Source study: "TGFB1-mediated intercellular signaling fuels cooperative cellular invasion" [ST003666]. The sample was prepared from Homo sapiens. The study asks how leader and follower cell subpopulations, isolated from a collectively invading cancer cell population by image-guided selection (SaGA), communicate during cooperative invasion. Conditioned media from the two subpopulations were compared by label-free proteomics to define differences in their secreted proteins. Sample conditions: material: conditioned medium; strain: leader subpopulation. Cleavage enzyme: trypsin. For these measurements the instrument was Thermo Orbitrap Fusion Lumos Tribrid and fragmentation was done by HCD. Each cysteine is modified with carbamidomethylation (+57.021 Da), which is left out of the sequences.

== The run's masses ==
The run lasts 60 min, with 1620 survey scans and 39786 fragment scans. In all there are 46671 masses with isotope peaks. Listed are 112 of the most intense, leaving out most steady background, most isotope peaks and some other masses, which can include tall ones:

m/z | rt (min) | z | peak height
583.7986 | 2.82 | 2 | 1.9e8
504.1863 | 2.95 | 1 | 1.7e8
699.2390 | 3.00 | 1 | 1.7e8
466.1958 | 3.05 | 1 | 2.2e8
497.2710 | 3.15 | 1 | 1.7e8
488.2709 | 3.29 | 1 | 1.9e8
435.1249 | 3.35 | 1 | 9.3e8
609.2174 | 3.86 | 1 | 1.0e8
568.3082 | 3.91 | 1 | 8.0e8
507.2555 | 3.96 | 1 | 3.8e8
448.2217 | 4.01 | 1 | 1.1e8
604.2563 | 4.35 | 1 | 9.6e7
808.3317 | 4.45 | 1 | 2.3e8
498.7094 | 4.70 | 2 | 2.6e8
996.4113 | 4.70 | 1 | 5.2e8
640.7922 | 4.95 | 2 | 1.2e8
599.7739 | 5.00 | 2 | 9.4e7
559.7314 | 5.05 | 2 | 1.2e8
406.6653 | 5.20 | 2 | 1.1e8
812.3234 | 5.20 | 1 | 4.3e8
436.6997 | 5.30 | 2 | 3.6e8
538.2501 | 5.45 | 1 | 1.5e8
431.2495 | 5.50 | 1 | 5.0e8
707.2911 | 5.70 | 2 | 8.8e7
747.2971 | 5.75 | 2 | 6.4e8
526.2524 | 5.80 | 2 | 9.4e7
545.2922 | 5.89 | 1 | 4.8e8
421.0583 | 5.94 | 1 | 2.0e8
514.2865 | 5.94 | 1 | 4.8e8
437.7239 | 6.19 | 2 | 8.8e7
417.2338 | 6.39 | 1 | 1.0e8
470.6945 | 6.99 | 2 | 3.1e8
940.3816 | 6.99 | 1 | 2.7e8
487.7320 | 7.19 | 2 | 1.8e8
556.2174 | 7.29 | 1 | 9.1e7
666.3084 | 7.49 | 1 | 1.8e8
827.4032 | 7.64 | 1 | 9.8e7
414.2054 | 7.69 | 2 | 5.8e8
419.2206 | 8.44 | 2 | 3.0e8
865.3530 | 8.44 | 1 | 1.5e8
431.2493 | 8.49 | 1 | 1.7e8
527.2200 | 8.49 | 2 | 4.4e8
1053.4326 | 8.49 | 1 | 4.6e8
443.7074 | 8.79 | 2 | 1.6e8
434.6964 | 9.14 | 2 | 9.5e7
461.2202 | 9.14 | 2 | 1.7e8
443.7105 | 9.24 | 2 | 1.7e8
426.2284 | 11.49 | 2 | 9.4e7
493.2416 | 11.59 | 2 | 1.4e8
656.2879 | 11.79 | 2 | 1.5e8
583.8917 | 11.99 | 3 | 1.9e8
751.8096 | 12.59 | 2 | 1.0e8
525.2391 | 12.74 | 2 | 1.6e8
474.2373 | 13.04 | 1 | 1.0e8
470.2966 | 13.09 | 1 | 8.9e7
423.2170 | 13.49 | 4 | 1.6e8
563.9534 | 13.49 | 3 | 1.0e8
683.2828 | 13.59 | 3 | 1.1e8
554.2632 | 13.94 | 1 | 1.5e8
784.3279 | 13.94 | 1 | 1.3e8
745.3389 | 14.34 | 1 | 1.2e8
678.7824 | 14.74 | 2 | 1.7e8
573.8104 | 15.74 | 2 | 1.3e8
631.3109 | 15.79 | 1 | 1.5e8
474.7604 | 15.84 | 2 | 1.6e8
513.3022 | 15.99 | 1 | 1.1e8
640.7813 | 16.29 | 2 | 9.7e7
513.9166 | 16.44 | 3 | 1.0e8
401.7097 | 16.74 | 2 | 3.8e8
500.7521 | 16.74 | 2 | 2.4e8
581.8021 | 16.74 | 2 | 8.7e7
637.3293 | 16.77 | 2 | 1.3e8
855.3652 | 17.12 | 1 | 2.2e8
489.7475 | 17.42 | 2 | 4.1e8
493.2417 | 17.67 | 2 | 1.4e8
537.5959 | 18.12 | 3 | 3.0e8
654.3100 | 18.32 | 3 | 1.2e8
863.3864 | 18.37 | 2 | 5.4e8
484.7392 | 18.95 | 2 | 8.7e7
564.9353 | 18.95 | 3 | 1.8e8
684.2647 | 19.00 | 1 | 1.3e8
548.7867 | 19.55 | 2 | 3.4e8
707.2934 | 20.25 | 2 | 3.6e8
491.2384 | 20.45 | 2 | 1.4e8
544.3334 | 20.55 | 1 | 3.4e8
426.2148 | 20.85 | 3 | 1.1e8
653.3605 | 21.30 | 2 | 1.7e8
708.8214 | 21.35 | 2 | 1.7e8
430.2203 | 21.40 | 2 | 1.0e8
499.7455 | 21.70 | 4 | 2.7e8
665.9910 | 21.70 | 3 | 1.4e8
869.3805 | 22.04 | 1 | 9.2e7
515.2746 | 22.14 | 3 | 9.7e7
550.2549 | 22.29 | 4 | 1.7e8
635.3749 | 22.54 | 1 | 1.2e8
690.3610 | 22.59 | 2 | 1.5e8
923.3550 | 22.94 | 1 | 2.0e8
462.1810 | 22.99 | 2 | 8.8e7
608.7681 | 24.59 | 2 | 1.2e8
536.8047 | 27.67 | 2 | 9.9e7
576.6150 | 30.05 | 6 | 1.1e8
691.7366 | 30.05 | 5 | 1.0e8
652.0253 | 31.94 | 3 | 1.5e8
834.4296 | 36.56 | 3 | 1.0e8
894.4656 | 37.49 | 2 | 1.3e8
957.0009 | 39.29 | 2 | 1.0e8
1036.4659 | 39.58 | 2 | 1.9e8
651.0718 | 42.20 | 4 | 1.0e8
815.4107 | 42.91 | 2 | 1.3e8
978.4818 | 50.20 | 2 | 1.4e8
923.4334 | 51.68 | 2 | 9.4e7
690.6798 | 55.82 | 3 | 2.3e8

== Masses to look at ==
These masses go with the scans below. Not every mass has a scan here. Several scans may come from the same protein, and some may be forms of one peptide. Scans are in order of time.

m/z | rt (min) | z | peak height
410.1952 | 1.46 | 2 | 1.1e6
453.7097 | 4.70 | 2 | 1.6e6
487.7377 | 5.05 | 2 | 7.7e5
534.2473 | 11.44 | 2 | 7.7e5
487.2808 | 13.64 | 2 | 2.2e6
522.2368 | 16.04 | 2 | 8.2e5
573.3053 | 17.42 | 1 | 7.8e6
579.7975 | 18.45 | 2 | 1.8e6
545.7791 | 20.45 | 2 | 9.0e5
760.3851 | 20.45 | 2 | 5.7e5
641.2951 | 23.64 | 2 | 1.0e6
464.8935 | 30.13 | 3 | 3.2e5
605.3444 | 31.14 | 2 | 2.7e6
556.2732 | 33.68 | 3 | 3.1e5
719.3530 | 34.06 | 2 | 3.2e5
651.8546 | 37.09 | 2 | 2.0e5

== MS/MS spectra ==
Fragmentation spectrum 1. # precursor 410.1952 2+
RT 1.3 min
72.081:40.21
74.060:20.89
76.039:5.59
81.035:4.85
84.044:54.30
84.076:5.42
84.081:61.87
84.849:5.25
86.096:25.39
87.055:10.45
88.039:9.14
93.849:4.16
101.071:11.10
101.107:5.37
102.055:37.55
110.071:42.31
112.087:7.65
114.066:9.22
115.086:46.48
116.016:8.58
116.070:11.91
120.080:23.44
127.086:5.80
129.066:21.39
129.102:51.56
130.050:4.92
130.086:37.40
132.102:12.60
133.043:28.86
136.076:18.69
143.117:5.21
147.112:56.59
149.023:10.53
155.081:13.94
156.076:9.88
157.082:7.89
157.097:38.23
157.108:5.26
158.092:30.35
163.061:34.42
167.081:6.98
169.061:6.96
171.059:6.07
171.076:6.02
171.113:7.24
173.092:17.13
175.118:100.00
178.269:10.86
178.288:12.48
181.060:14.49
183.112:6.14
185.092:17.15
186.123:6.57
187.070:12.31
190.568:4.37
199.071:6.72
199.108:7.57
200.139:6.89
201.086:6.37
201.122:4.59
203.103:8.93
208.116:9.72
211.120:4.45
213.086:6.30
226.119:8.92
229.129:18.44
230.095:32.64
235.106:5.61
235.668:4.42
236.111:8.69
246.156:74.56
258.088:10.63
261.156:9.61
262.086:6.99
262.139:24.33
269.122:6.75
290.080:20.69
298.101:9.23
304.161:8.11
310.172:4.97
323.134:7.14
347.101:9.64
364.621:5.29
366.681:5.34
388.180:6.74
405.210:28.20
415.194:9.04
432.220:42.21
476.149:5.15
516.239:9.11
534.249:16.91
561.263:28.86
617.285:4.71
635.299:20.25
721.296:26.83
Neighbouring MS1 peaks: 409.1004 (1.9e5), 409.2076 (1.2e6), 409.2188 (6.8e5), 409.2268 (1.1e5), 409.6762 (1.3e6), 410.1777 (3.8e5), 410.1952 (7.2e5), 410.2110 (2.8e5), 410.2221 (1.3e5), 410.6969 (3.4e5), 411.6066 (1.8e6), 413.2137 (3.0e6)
Peak annotations:
mz,ion
175.118,y1
84.044,Imm-E-H2O
157.097,a2
102.055,Imm-E
158.092,y1-NH3
405.210,y3
74.060,Imm-T
635.299,y5
185.092,b2
534.249,y4
516.239,y4-H2O
304.161,y2
112.087,Imm-R-NH3
167.081,b2-H2O
388.180,y3-NH3
366.681,y6++
157.108,y1-H2O
617.285,y5-H2O
ID: SPTETER
Posterior probability: 99%
Competing matches: -
Source protein: Protein S100-A11 (S100A11, P31949)

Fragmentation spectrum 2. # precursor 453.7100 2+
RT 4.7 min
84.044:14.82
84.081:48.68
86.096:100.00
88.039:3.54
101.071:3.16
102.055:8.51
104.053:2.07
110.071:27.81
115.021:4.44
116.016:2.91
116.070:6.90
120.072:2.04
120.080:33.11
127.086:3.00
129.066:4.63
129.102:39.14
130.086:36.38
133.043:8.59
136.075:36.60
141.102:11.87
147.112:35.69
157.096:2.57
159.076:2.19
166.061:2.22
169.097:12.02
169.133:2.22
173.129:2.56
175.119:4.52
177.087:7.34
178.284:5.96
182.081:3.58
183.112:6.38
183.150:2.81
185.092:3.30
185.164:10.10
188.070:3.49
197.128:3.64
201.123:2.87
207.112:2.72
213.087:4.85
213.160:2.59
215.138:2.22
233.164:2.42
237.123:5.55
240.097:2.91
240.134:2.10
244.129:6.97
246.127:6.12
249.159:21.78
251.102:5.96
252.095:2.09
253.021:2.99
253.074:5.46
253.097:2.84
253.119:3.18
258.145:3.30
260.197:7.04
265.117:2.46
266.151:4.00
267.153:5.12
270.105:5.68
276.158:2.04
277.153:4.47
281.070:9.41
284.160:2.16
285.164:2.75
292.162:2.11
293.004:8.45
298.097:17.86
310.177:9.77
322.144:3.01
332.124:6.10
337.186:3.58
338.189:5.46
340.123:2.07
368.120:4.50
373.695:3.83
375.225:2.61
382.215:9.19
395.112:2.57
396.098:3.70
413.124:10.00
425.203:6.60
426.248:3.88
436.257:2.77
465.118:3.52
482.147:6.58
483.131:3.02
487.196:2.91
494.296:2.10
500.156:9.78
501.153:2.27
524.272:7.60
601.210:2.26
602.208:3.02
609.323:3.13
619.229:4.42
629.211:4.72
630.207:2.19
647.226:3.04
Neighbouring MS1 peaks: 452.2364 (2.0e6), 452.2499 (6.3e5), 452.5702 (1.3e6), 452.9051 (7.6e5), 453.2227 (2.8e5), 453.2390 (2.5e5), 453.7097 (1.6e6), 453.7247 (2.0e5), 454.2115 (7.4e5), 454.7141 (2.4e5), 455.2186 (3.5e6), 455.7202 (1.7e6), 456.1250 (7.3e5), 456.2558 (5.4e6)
Peak annotations:
mz,ion
86.096,Imm-L/I
84.081,Imm-K-NH3
129.102,y1-H2O
130.086,y1-NH3
147.112,y1
120.080,Imm-F
110.071,Imm-H
298.097,b2
413.124,b3
500.156,b4
133.043,a1
260.197,y2
482.147,b4-H2O
270.105,a2
629.211,b5-H2O
619.229,a5
373.695,y6++
88.039,Imm-D
609.323,y5
647.226,b5
487.196,internal-HDSF
395.112,b3-H2O
494.296,y4
340.123,internal-HDS
ID: CHDSFLK
Posterior probability: 98%
Competing matches: -
Source protein: Protein S100-A11 (S100A11, P31949)

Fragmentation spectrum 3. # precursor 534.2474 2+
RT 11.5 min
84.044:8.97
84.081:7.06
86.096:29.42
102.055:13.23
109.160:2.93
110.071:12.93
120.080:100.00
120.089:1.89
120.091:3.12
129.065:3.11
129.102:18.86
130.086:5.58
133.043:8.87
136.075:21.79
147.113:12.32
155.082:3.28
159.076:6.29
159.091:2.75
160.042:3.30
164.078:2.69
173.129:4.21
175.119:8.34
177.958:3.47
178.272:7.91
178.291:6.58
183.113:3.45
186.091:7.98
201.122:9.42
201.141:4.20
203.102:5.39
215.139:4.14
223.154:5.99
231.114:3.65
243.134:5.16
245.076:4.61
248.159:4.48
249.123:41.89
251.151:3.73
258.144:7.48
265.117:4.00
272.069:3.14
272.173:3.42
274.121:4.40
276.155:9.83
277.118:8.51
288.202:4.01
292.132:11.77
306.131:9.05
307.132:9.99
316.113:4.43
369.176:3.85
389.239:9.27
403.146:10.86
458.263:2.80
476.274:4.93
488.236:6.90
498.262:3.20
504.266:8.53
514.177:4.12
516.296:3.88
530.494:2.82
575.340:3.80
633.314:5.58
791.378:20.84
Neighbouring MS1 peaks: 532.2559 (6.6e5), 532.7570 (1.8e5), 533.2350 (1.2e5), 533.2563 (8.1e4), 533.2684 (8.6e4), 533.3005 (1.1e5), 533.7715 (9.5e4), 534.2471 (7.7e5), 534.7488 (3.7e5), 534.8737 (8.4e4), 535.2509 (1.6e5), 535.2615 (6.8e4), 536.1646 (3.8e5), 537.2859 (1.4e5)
Peak annotations:
mz,ion
120.080,Imm-F
249.123,a2
86.096,Imm-L/I
791.378,y7
129.102,y1-H2O
102.055,Imm-E
147.113,y1
403.146,internal-SAED
276.155,y2
389.239,y3
84.044,Imm-E-H2O
504.266,y4
277.118,b2
258.144,y2-H2O
84.081,Imm-K-NH3
159.076,internal-SA
130.086,y1-NH3
633.314,y5
243.134,internal-LE
245.076,internal-ED
316.113,internal-AED
215.139,internal-LE-CO
ID: FESAEDLEK
Posterior probability: 99%
Competing matches: -
Source protein: Nucleolin (NCL, P19338)

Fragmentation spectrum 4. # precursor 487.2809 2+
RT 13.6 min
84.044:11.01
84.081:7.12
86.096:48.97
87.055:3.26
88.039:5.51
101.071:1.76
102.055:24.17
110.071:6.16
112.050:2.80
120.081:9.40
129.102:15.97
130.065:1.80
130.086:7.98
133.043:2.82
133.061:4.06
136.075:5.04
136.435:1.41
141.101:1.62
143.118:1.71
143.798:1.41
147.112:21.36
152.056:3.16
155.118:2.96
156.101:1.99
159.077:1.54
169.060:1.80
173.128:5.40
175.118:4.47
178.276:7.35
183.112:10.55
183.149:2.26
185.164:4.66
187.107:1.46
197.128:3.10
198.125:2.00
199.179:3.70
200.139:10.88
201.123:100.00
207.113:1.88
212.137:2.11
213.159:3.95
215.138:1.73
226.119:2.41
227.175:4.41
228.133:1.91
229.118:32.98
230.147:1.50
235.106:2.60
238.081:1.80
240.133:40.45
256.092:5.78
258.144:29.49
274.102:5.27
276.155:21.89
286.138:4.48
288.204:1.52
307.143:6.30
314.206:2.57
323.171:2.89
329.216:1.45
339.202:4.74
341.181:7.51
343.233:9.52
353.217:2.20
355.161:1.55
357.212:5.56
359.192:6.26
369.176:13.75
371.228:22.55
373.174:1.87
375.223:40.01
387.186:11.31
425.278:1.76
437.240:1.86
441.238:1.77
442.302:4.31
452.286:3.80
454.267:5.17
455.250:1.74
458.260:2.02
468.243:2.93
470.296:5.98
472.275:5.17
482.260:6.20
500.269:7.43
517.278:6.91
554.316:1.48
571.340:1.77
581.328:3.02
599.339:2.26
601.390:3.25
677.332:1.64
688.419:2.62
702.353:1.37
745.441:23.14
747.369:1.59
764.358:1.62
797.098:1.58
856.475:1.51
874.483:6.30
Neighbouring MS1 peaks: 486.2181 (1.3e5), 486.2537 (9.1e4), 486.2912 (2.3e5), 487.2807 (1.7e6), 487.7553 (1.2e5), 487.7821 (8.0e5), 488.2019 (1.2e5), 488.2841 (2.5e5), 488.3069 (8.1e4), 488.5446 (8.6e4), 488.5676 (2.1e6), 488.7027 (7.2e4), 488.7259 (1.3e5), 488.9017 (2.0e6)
Peak annotations:
mz,ion
201.123,a2
86.096,Imm-L/I
375.223,y3
229.118,b2
258.144,a3
102.055,Imm-E
745.441,y7
371.228,internal-GSLI
276.155,y2
147.112,y1
129.102,y1-H2O
387.186,internal-EGSL
84.044,Imm-E-H2O
130.086,y1-NH3
84.081,Imm-K-NH3
874.483,y8
470.296,y4-H2O
256.092,internal-EGS-H2O
357.212,y3-H2O
274.102,internal-EGS
185.164,internal-IV-CO
286.138,b3
227.175,internal-LI
213.159,internal-IV
199.179,internal-LI-CO
601.390,y5
581.328,b6-H2O
468.243,b5-H2O
688.419,y6
314.206,internal-SLI
599.339,b6
373.174,b4
571.340,a6
355.161,b4-H2O
856.475,y8-H2O
ID: VEGSLIVEK
Posterior probability: 99%
Competing matches: -
Source protein: 60 kDa heat shock protein, mitochondrial (HSPD1, P10809)

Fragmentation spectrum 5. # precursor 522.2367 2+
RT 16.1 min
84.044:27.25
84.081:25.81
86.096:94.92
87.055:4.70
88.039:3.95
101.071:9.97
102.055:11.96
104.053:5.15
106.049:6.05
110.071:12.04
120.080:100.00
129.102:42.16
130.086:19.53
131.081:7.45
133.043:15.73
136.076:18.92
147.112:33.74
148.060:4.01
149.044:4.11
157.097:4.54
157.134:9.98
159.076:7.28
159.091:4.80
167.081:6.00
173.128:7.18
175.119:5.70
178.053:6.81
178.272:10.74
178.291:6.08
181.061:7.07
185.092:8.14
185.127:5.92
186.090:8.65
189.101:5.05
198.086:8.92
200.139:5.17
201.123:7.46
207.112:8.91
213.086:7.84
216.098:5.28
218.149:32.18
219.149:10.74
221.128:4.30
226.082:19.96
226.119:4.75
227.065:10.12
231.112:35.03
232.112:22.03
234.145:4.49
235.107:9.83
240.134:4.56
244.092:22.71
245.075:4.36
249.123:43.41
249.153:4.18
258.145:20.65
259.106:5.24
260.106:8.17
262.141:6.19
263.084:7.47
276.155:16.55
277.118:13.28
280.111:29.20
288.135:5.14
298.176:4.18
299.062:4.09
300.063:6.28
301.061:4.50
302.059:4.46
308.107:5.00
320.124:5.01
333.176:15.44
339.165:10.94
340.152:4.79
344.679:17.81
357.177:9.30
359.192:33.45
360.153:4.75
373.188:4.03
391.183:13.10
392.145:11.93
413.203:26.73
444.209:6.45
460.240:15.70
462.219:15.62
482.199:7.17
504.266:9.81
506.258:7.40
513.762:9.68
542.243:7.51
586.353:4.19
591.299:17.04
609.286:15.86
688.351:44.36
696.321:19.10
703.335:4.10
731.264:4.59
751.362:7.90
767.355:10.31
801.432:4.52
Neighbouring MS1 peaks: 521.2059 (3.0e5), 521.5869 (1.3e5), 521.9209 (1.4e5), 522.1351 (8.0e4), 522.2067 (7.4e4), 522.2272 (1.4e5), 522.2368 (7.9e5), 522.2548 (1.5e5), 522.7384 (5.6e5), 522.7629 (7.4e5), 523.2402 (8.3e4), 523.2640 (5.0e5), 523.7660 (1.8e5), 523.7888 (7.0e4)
Peak annotations:
mz,ion
120.080,Imm-F
249.123,a2
129.102,y1-H2O
147.112,y1
218.149,y2
84.044,Imm-E-H2O
84.081,Imm-K-NH3
130.086,y1-NH3
696.321,y6
609.286,y5
462.219,y4
333.176,y3
277.118,b2
102.055,a1
392.145,internal-FED
767.355,y7
201.123,y2-NH3
444.209,y4-H2O
259.106,b2-H2O
200.139,y2-H2O
340.152,y6-NH3++
88.039,Imm-D
ID: EFASFEDAK
Posterior probability: 99%
Competing matches: -
Source protein: Nucleolin (NCL, P19338)

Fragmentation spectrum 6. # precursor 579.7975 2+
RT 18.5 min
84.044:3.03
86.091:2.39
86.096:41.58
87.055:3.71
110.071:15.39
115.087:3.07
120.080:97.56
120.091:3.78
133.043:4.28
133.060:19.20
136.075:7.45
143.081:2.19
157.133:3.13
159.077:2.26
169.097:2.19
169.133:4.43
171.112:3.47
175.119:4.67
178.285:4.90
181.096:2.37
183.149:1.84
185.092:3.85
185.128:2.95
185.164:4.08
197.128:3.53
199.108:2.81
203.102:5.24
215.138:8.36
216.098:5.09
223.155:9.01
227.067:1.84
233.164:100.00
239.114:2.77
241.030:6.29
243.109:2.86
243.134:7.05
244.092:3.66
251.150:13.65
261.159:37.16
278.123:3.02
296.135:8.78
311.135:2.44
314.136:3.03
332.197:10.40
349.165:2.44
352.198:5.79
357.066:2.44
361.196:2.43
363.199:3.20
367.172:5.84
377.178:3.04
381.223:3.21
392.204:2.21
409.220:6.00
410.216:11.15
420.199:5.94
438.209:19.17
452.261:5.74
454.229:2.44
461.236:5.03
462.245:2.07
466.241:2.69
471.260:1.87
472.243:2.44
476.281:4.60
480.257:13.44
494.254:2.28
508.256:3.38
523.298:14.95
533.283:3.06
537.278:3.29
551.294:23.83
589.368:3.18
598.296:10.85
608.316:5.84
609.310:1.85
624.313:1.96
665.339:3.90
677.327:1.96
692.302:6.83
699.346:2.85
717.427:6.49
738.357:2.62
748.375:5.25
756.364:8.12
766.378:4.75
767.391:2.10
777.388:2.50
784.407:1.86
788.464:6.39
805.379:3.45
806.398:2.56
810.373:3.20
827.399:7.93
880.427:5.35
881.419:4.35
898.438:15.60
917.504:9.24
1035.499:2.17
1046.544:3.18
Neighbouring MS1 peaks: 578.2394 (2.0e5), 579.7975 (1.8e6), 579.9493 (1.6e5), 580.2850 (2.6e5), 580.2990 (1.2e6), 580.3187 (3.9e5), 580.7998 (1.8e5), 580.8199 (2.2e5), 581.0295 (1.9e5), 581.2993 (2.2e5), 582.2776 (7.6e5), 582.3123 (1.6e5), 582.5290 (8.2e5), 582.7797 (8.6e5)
Peak annotations:
mz,ion
233.164,a2
120.080,Imm-F
86.096,Imm-L/I
261.159,b2
133.060,y1
898.438,y10
110.071,Imm-H
251.150,internal-HL
598.296,y6
332.197,b3
223.155,internal-HL-CO
296.135,internal-GTH
756.364,y8
827.399,y9
409.220,internal-GTHL
367.172,internal-AGTH
352.198,internal-THL
880.427,y10-H2O
216.098,y2-H2O
461.236,y5
881.419,y10-NH3
87.055,Imm-N
171.112,internal-LG
810.373,y9-NH3
157.133,internal-LA-CO
115.087,internal-AA-CO
278.123,internal-GTH-H2O
185.128,internal-LA
699.346,y7
239.114,internal-TH
738.357,y8-H2O
159.077,internal-GT
143.081,internal-AA
ID: FLAAGTHLGGTN
Posterior probability: 99%
Competing matches: -
Source protein: Small ribosomal subunit protein uS2 (RPSA, P08865) (or a close relative)

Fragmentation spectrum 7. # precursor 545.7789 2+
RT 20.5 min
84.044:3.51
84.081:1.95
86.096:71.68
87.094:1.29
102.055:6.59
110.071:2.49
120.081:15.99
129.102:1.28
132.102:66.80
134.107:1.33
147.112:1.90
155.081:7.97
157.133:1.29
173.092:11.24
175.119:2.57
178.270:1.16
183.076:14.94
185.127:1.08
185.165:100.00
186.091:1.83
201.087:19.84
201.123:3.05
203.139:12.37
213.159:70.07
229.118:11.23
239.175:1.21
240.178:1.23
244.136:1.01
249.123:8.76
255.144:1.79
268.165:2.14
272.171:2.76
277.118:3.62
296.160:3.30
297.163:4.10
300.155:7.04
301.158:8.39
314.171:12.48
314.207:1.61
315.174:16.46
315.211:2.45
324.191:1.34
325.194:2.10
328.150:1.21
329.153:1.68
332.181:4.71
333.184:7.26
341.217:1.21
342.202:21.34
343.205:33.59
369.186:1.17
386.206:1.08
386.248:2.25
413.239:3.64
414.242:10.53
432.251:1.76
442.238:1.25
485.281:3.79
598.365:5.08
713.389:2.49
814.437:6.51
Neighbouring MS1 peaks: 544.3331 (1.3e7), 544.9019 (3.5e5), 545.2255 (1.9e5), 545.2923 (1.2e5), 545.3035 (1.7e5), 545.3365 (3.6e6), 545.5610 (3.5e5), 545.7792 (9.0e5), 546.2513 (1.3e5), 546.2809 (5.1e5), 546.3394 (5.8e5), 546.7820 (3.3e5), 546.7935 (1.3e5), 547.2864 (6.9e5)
Peak annotations:
mz,ion
86.096,Imm-L/I
120.081,Imm-F
249.123,a2
102.055,Imm-E
814.437,y7
598.365,y5
485.281,y4
277.118,b2
84.044,Imm-E-H2O
272.171,y2
175.119,y1
713.389,y6
255.144,y2-NH3
369.186,y3-NH3
ID: FETDLVNPR
Posterior probability: 90%
Competing matches: -
Source protein: Nidogen-1 (NID1, P14543)

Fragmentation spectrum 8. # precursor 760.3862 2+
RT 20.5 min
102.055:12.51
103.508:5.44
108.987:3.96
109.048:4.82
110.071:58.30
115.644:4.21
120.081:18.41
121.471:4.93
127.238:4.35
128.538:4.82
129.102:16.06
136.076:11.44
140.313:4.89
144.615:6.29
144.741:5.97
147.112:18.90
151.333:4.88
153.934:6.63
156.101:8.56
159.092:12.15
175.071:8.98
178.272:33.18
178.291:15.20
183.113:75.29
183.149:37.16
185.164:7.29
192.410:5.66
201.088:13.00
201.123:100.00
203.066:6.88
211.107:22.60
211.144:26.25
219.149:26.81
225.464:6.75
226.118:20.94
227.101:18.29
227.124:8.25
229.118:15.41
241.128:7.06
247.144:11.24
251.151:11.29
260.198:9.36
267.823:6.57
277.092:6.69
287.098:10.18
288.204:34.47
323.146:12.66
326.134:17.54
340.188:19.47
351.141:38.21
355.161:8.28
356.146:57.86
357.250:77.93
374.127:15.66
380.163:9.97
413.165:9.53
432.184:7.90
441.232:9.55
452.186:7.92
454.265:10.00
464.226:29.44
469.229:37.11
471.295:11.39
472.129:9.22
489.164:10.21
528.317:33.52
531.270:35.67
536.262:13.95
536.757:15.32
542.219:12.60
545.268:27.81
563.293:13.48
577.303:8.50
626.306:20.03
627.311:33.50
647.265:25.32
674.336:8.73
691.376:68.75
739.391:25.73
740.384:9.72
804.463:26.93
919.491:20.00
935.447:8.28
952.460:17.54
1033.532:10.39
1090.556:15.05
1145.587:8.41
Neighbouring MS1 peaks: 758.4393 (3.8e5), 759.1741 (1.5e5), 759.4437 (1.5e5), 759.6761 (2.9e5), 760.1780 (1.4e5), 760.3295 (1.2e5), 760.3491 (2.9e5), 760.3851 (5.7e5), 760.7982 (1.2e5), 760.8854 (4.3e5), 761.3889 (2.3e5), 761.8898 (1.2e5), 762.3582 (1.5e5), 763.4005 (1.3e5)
Peak annotations:
mz,ion
691.376,y6
804.463,y7
226.118,b2-H2O
919.491,y8
147.112,y1
227.101,b2-NH3
129.102,y1-H2O
102.055,Imm-E
260.198,y2
227.124,b2-H2O isotope
ID: KDDIEDICISAIK
Posterior probability: 75%
Competing matches: something unlisted (25%)
Source protein: Dynein axonemal heavy chain 8 (DNAH8, Q96JB1), if the peptide is right

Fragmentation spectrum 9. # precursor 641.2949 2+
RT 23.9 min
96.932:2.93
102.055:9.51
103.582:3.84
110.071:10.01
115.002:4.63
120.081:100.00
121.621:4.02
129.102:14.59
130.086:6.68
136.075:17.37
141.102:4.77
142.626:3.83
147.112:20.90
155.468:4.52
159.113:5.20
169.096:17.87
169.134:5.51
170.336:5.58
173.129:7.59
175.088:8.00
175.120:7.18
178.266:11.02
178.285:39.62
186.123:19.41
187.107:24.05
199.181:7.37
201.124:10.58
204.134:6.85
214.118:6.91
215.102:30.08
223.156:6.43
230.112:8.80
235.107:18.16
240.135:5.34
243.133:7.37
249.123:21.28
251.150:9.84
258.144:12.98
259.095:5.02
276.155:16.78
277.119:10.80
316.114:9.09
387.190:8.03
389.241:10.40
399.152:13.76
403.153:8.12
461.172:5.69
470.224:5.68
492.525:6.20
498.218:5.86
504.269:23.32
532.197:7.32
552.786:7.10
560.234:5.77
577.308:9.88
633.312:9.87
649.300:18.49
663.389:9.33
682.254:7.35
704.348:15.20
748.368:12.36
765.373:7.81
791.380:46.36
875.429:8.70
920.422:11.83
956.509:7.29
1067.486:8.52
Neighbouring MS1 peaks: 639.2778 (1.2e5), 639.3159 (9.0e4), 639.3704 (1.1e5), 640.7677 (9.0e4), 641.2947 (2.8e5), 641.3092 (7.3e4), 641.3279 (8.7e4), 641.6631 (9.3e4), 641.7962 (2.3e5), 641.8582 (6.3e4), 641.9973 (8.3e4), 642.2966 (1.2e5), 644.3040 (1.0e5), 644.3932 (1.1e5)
Compared with scan 3, this peptide measures about 214.10 Da heavier. Shared peaks include scan 3's y1, y2, y3, y4, y5 and y7.
Peak annotations:
mz,ion
120.081,Imm-F
791.380,y7
215.102,b2
187.107,a2
504.269,y4
249.123,internal-FE-CO
147.112,y1
276.155,y2
704.348,y6
129.102,y1-H2O
258.144,y2-H2O
920.422,y8
277.119,internal-FE
389.241,y3
633.312,y5
102.055,Imm-E
316.114,internal-AED
1067.486,y9
387.190,y7-H2O++
243.133,internal-LE
130.086,y1-NH3
560.234,b5-H2O
ID: VDFESAEDLEK
Posterior probability: 99%
Competing matches: -
Source protein: Nucleolin (NCL, P19338)

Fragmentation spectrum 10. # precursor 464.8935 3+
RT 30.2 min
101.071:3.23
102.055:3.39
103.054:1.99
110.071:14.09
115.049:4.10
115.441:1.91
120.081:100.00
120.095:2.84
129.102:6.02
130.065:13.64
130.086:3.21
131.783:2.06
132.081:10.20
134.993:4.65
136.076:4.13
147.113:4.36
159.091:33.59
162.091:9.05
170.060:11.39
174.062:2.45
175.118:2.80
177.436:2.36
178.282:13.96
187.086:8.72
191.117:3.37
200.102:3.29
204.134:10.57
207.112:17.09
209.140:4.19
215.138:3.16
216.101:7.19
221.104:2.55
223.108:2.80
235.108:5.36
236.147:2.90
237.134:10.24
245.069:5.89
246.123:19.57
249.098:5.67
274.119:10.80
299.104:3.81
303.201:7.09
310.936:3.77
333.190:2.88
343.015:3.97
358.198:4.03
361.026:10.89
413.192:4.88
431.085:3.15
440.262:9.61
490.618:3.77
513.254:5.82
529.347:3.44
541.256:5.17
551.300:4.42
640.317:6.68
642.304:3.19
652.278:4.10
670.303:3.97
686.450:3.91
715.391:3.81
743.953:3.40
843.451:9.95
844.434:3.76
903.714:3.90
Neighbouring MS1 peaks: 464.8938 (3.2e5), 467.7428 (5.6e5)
Peak annotations:
mz,ion
120.081,Imm-F
159.091,Imm-W
246.123,internal-SW-CO
207.112,a2
110.071,Imm-H
274.119,internal-SW
204.134,y2
237.134,internal-HV
843.451,y8
440.262,y4
303.201,y3
129.102,y1-H2O
235.108,b2
413.192,internal-FQH
147.113,y1
209.140,internal-HV-CO
358.198,y6++
715.391,y6
102.055,Imm-E
101.071,Imm-Q
130.086,y1-NH3
ID: FSWEGAFQHVGK
Posterior probability: 95%
Competing matches: -
Source protein: Elongation factor 1-gamma (EEF1G, P26641)

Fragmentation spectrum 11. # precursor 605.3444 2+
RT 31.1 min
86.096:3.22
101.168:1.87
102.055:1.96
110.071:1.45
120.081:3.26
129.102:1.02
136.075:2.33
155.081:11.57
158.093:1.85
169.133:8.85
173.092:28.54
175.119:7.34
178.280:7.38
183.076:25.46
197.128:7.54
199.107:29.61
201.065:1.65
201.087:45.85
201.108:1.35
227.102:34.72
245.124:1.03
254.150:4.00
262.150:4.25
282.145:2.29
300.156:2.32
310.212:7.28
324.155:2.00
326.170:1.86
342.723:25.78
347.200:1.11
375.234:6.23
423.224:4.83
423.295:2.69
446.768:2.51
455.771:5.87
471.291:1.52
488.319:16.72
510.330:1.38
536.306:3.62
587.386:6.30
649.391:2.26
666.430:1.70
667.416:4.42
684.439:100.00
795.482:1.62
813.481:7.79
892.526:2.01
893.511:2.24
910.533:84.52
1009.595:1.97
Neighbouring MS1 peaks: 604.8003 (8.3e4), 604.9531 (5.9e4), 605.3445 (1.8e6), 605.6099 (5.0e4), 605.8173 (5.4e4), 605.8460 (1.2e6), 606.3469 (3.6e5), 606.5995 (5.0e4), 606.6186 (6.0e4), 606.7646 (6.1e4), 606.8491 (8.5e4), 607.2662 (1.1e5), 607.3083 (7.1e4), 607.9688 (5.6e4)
Peak annotations:
mz,ion
684.439,y6
910.533,y8
201.087,b2
227.102,internal-PE
199.107,internal-PE-CO
173.092,a2
342.723,y6++
183.076,b2-H2O
488.319,y4
169.133,internal-VP-CO
813.481,y7
197.128,internal-VP
175.119,y1
310.212,internal-PVL
587.386,y5
375.234,y3
455.771,y8++
423.224,internal-VPEP
667.416,y6-NH3
262.150,y2
536.306,internal-PEPVL
86.096,Imm-L/I
423.295,internal-PVLL
446.768,y8-H2O++
300.156,b3
282.145,b3-H2O
649.391,internal-PEPVLL
893.511,y8-NH3
892.526,y8-H2O
324.155,internal-PEP
1009.595,y9
102.055,a1
326.170,internal-VPE
158.093,y1-NH3
666.430,y6-H2O
471.291,y4-NH3
510.330,internal-PVLLS
245.124,y2-NH3
ID: EAVPEPVLLSR
Posterior probability: 99%
Competing matches: -
Source protein: Transforming growth factor beta-1 proprotein (TGFB1, P01137)

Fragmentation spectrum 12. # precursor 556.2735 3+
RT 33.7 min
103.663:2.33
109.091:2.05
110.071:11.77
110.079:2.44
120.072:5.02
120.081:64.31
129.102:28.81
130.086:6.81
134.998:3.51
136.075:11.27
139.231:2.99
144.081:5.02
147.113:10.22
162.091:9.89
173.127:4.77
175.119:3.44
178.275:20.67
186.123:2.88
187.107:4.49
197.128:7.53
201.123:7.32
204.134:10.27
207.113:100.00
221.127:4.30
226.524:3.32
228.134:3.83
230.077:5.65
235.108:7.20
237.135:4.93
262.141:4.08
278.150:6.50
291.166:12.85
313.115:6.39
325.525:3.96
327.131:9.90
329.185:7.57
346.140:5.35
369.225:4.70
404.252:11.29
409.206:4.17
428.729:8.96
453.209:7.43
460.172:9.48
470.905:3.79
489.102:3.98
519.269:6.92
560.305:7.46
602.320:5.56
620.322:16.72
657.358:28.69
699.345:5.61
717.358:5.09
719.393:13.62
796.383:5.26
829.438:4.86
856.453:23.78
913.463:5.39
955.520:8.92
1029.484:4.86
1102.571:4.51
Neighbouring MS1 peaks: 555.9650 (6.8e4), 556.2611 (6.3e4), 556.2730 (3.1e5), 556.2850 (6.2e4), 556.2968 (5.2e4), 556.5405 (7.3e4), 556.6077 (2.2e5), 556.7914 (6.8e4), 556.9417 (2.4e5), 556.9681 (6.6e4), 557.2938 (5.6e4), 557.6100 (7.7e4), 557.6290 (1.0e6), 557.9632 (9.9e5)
Peak annotations:
mz,ion
207.113,a2
120.081,Imm-F
129.102,y1-H2O
856.453,y8
620.322,y6
719.393,y7
291.166,y3
110.071,Imm-H
404.252,y4
204.134,y2
147.113,y1
428.729,y8++
955.520,y9
453.209,internal-HVTD
201.123,internal-VT
235.108,b2
519.269,y5
130.086,y1-NH3
230.077,internal-ND
602.320,y11++
237.135,internal-VH
1029.484,b9-H2O
173.127,internal-VT-CO
187.107,y2-NH3
186.123,y2-H2O
ID: SFNDTFVHVTDLSGK
Posterior probability: 99%
Competing matches: -
Source protein: Small ribosomal subunit protein uS11 (RPS14, P62263)

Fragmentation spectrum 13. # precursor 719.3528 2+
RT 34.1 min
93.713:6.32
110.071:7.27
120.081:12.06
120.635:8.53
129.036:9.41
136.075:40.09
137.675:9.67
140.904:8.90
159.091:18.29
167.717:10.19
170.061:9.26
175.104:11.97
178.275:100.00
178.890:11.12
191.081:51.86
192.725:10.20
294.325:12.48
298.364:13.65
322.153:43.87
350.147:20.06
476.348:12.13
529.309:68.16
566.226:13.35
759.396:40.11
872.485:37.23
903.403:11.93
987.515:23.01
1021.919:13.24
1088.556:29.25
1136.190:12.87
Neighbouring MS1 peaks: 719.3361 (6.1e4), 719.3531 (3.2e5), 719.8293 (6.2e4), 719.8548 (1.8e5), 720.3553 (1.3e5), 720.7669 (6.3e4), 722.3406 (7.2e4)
Peak annotations:
mz,ion
529.309,y5
322.153,a2
759.396,y7
136.075,Imm-Y
872.485,y8
1088.556,y10
987.515,y9
350.147,b2
159.091,Imm-W
566.226,b4
ID: YWTDITEPSIGR
Posterior probability: 90%
Competing matches: -
Source protein: Nidogen-1 (NID1, P14543)

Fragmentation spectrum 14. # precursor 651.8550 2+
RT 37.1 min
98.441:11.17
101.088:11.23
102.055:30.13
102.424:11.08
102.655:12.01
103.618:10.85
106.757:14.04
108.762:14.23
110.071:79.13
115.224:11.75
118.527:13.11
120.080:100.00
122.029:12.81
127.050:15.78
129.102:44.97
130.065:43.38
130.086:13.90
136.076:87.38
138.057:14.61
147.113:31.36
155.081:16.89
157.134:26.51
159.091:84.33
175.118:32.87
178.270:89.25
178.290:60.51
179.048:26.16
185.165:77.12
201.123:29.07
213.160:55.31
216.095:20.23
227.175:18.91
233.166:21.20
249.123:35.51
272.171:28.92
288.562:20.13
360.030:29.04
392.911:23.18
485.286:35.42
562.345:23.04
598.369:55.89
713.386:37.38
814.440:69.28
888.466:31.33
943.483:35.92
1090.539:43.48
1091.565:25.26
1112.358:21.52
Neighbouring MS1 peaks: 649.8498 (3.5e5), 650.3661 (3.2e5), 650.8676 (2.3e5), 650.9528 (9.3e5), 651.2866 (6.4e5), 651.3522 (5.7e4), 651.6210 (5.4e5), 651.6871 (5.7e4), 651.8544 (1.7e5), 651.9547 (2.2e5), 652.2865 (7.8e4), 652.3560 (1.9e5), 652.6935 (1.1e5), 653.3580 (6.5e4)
Compared with scan 7, this peptide measures about 212.15 Da heavier. Shared peaks include that scan's y1, y2, y4, y5, y6 and y7.
Peak annotations:
mz,ion
120.080,Imm-F
185.165,a2
814.440,y7
598.369,y5
213.160,b2
1090.539,y9
713.386,y6
943.483,y8
485.286,y4
175.118,y1
102.055,Imm-E
272.171,y2
ID: VLFETDLVNPR
Posterior probability: 99%
Competing matches: -
Source protein: Nidogen-1 (NID1, P14543)

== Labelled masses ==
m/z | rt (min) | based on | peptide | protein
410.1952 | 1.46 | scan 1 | SPTETER | S100A11
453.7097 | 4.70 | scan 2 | CHDSFLK | S100A11
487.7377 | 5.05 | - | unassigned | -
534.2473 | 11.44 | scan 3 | FESAEDLEK | NCL
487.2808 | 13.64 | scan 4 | VEGSLIVEK | HSPD1
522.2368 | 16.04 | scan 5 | EFASFEDAK | NCL
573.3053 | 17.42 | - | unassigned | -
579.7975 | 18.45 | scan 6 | FLAAGTHLGGTN | RPSA (or a close relative)
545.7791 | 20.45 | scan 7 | FETDLVNPR | NID1
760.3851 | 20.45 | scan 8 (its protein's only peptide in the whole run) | KDDIEDICISAIK (uncertain) | DNAH8, if the peptide is right (rests on one peptide)
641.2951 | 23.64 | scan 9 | VDFESAEDLEK | NCL
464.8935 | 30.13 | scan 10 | FSWEGAFQHVGK | EEF1G
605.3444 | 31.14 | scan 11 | EAVPEPVLLSR | TGFB1
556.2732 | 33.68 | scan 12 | SFNDTFVHVTDLSGK | RPS14
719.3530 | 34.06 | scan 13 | YWTDITEPSIGR | NID1
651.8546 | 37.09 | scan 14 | VLFETDLVNPR | NID1

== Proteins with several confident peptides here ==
- Scans 1 and 2: 2 peptides of Protein S100-A11 (S100A11, P31949). These scans cover residues 6-12 and 91-97 of its 105 residues.
- Scans 3, 5 and 9: 3 peptides of Nucleolin (NCL, P19338). These scans cover residues 352-362 and 529-537 of its 710 residues.
- Scans 7, 13 and 14: 3 peptides of Nidogen-1 (NID1, P14543). These scans cover residues 993-1004 and 1057-1067 of its 1247 residues.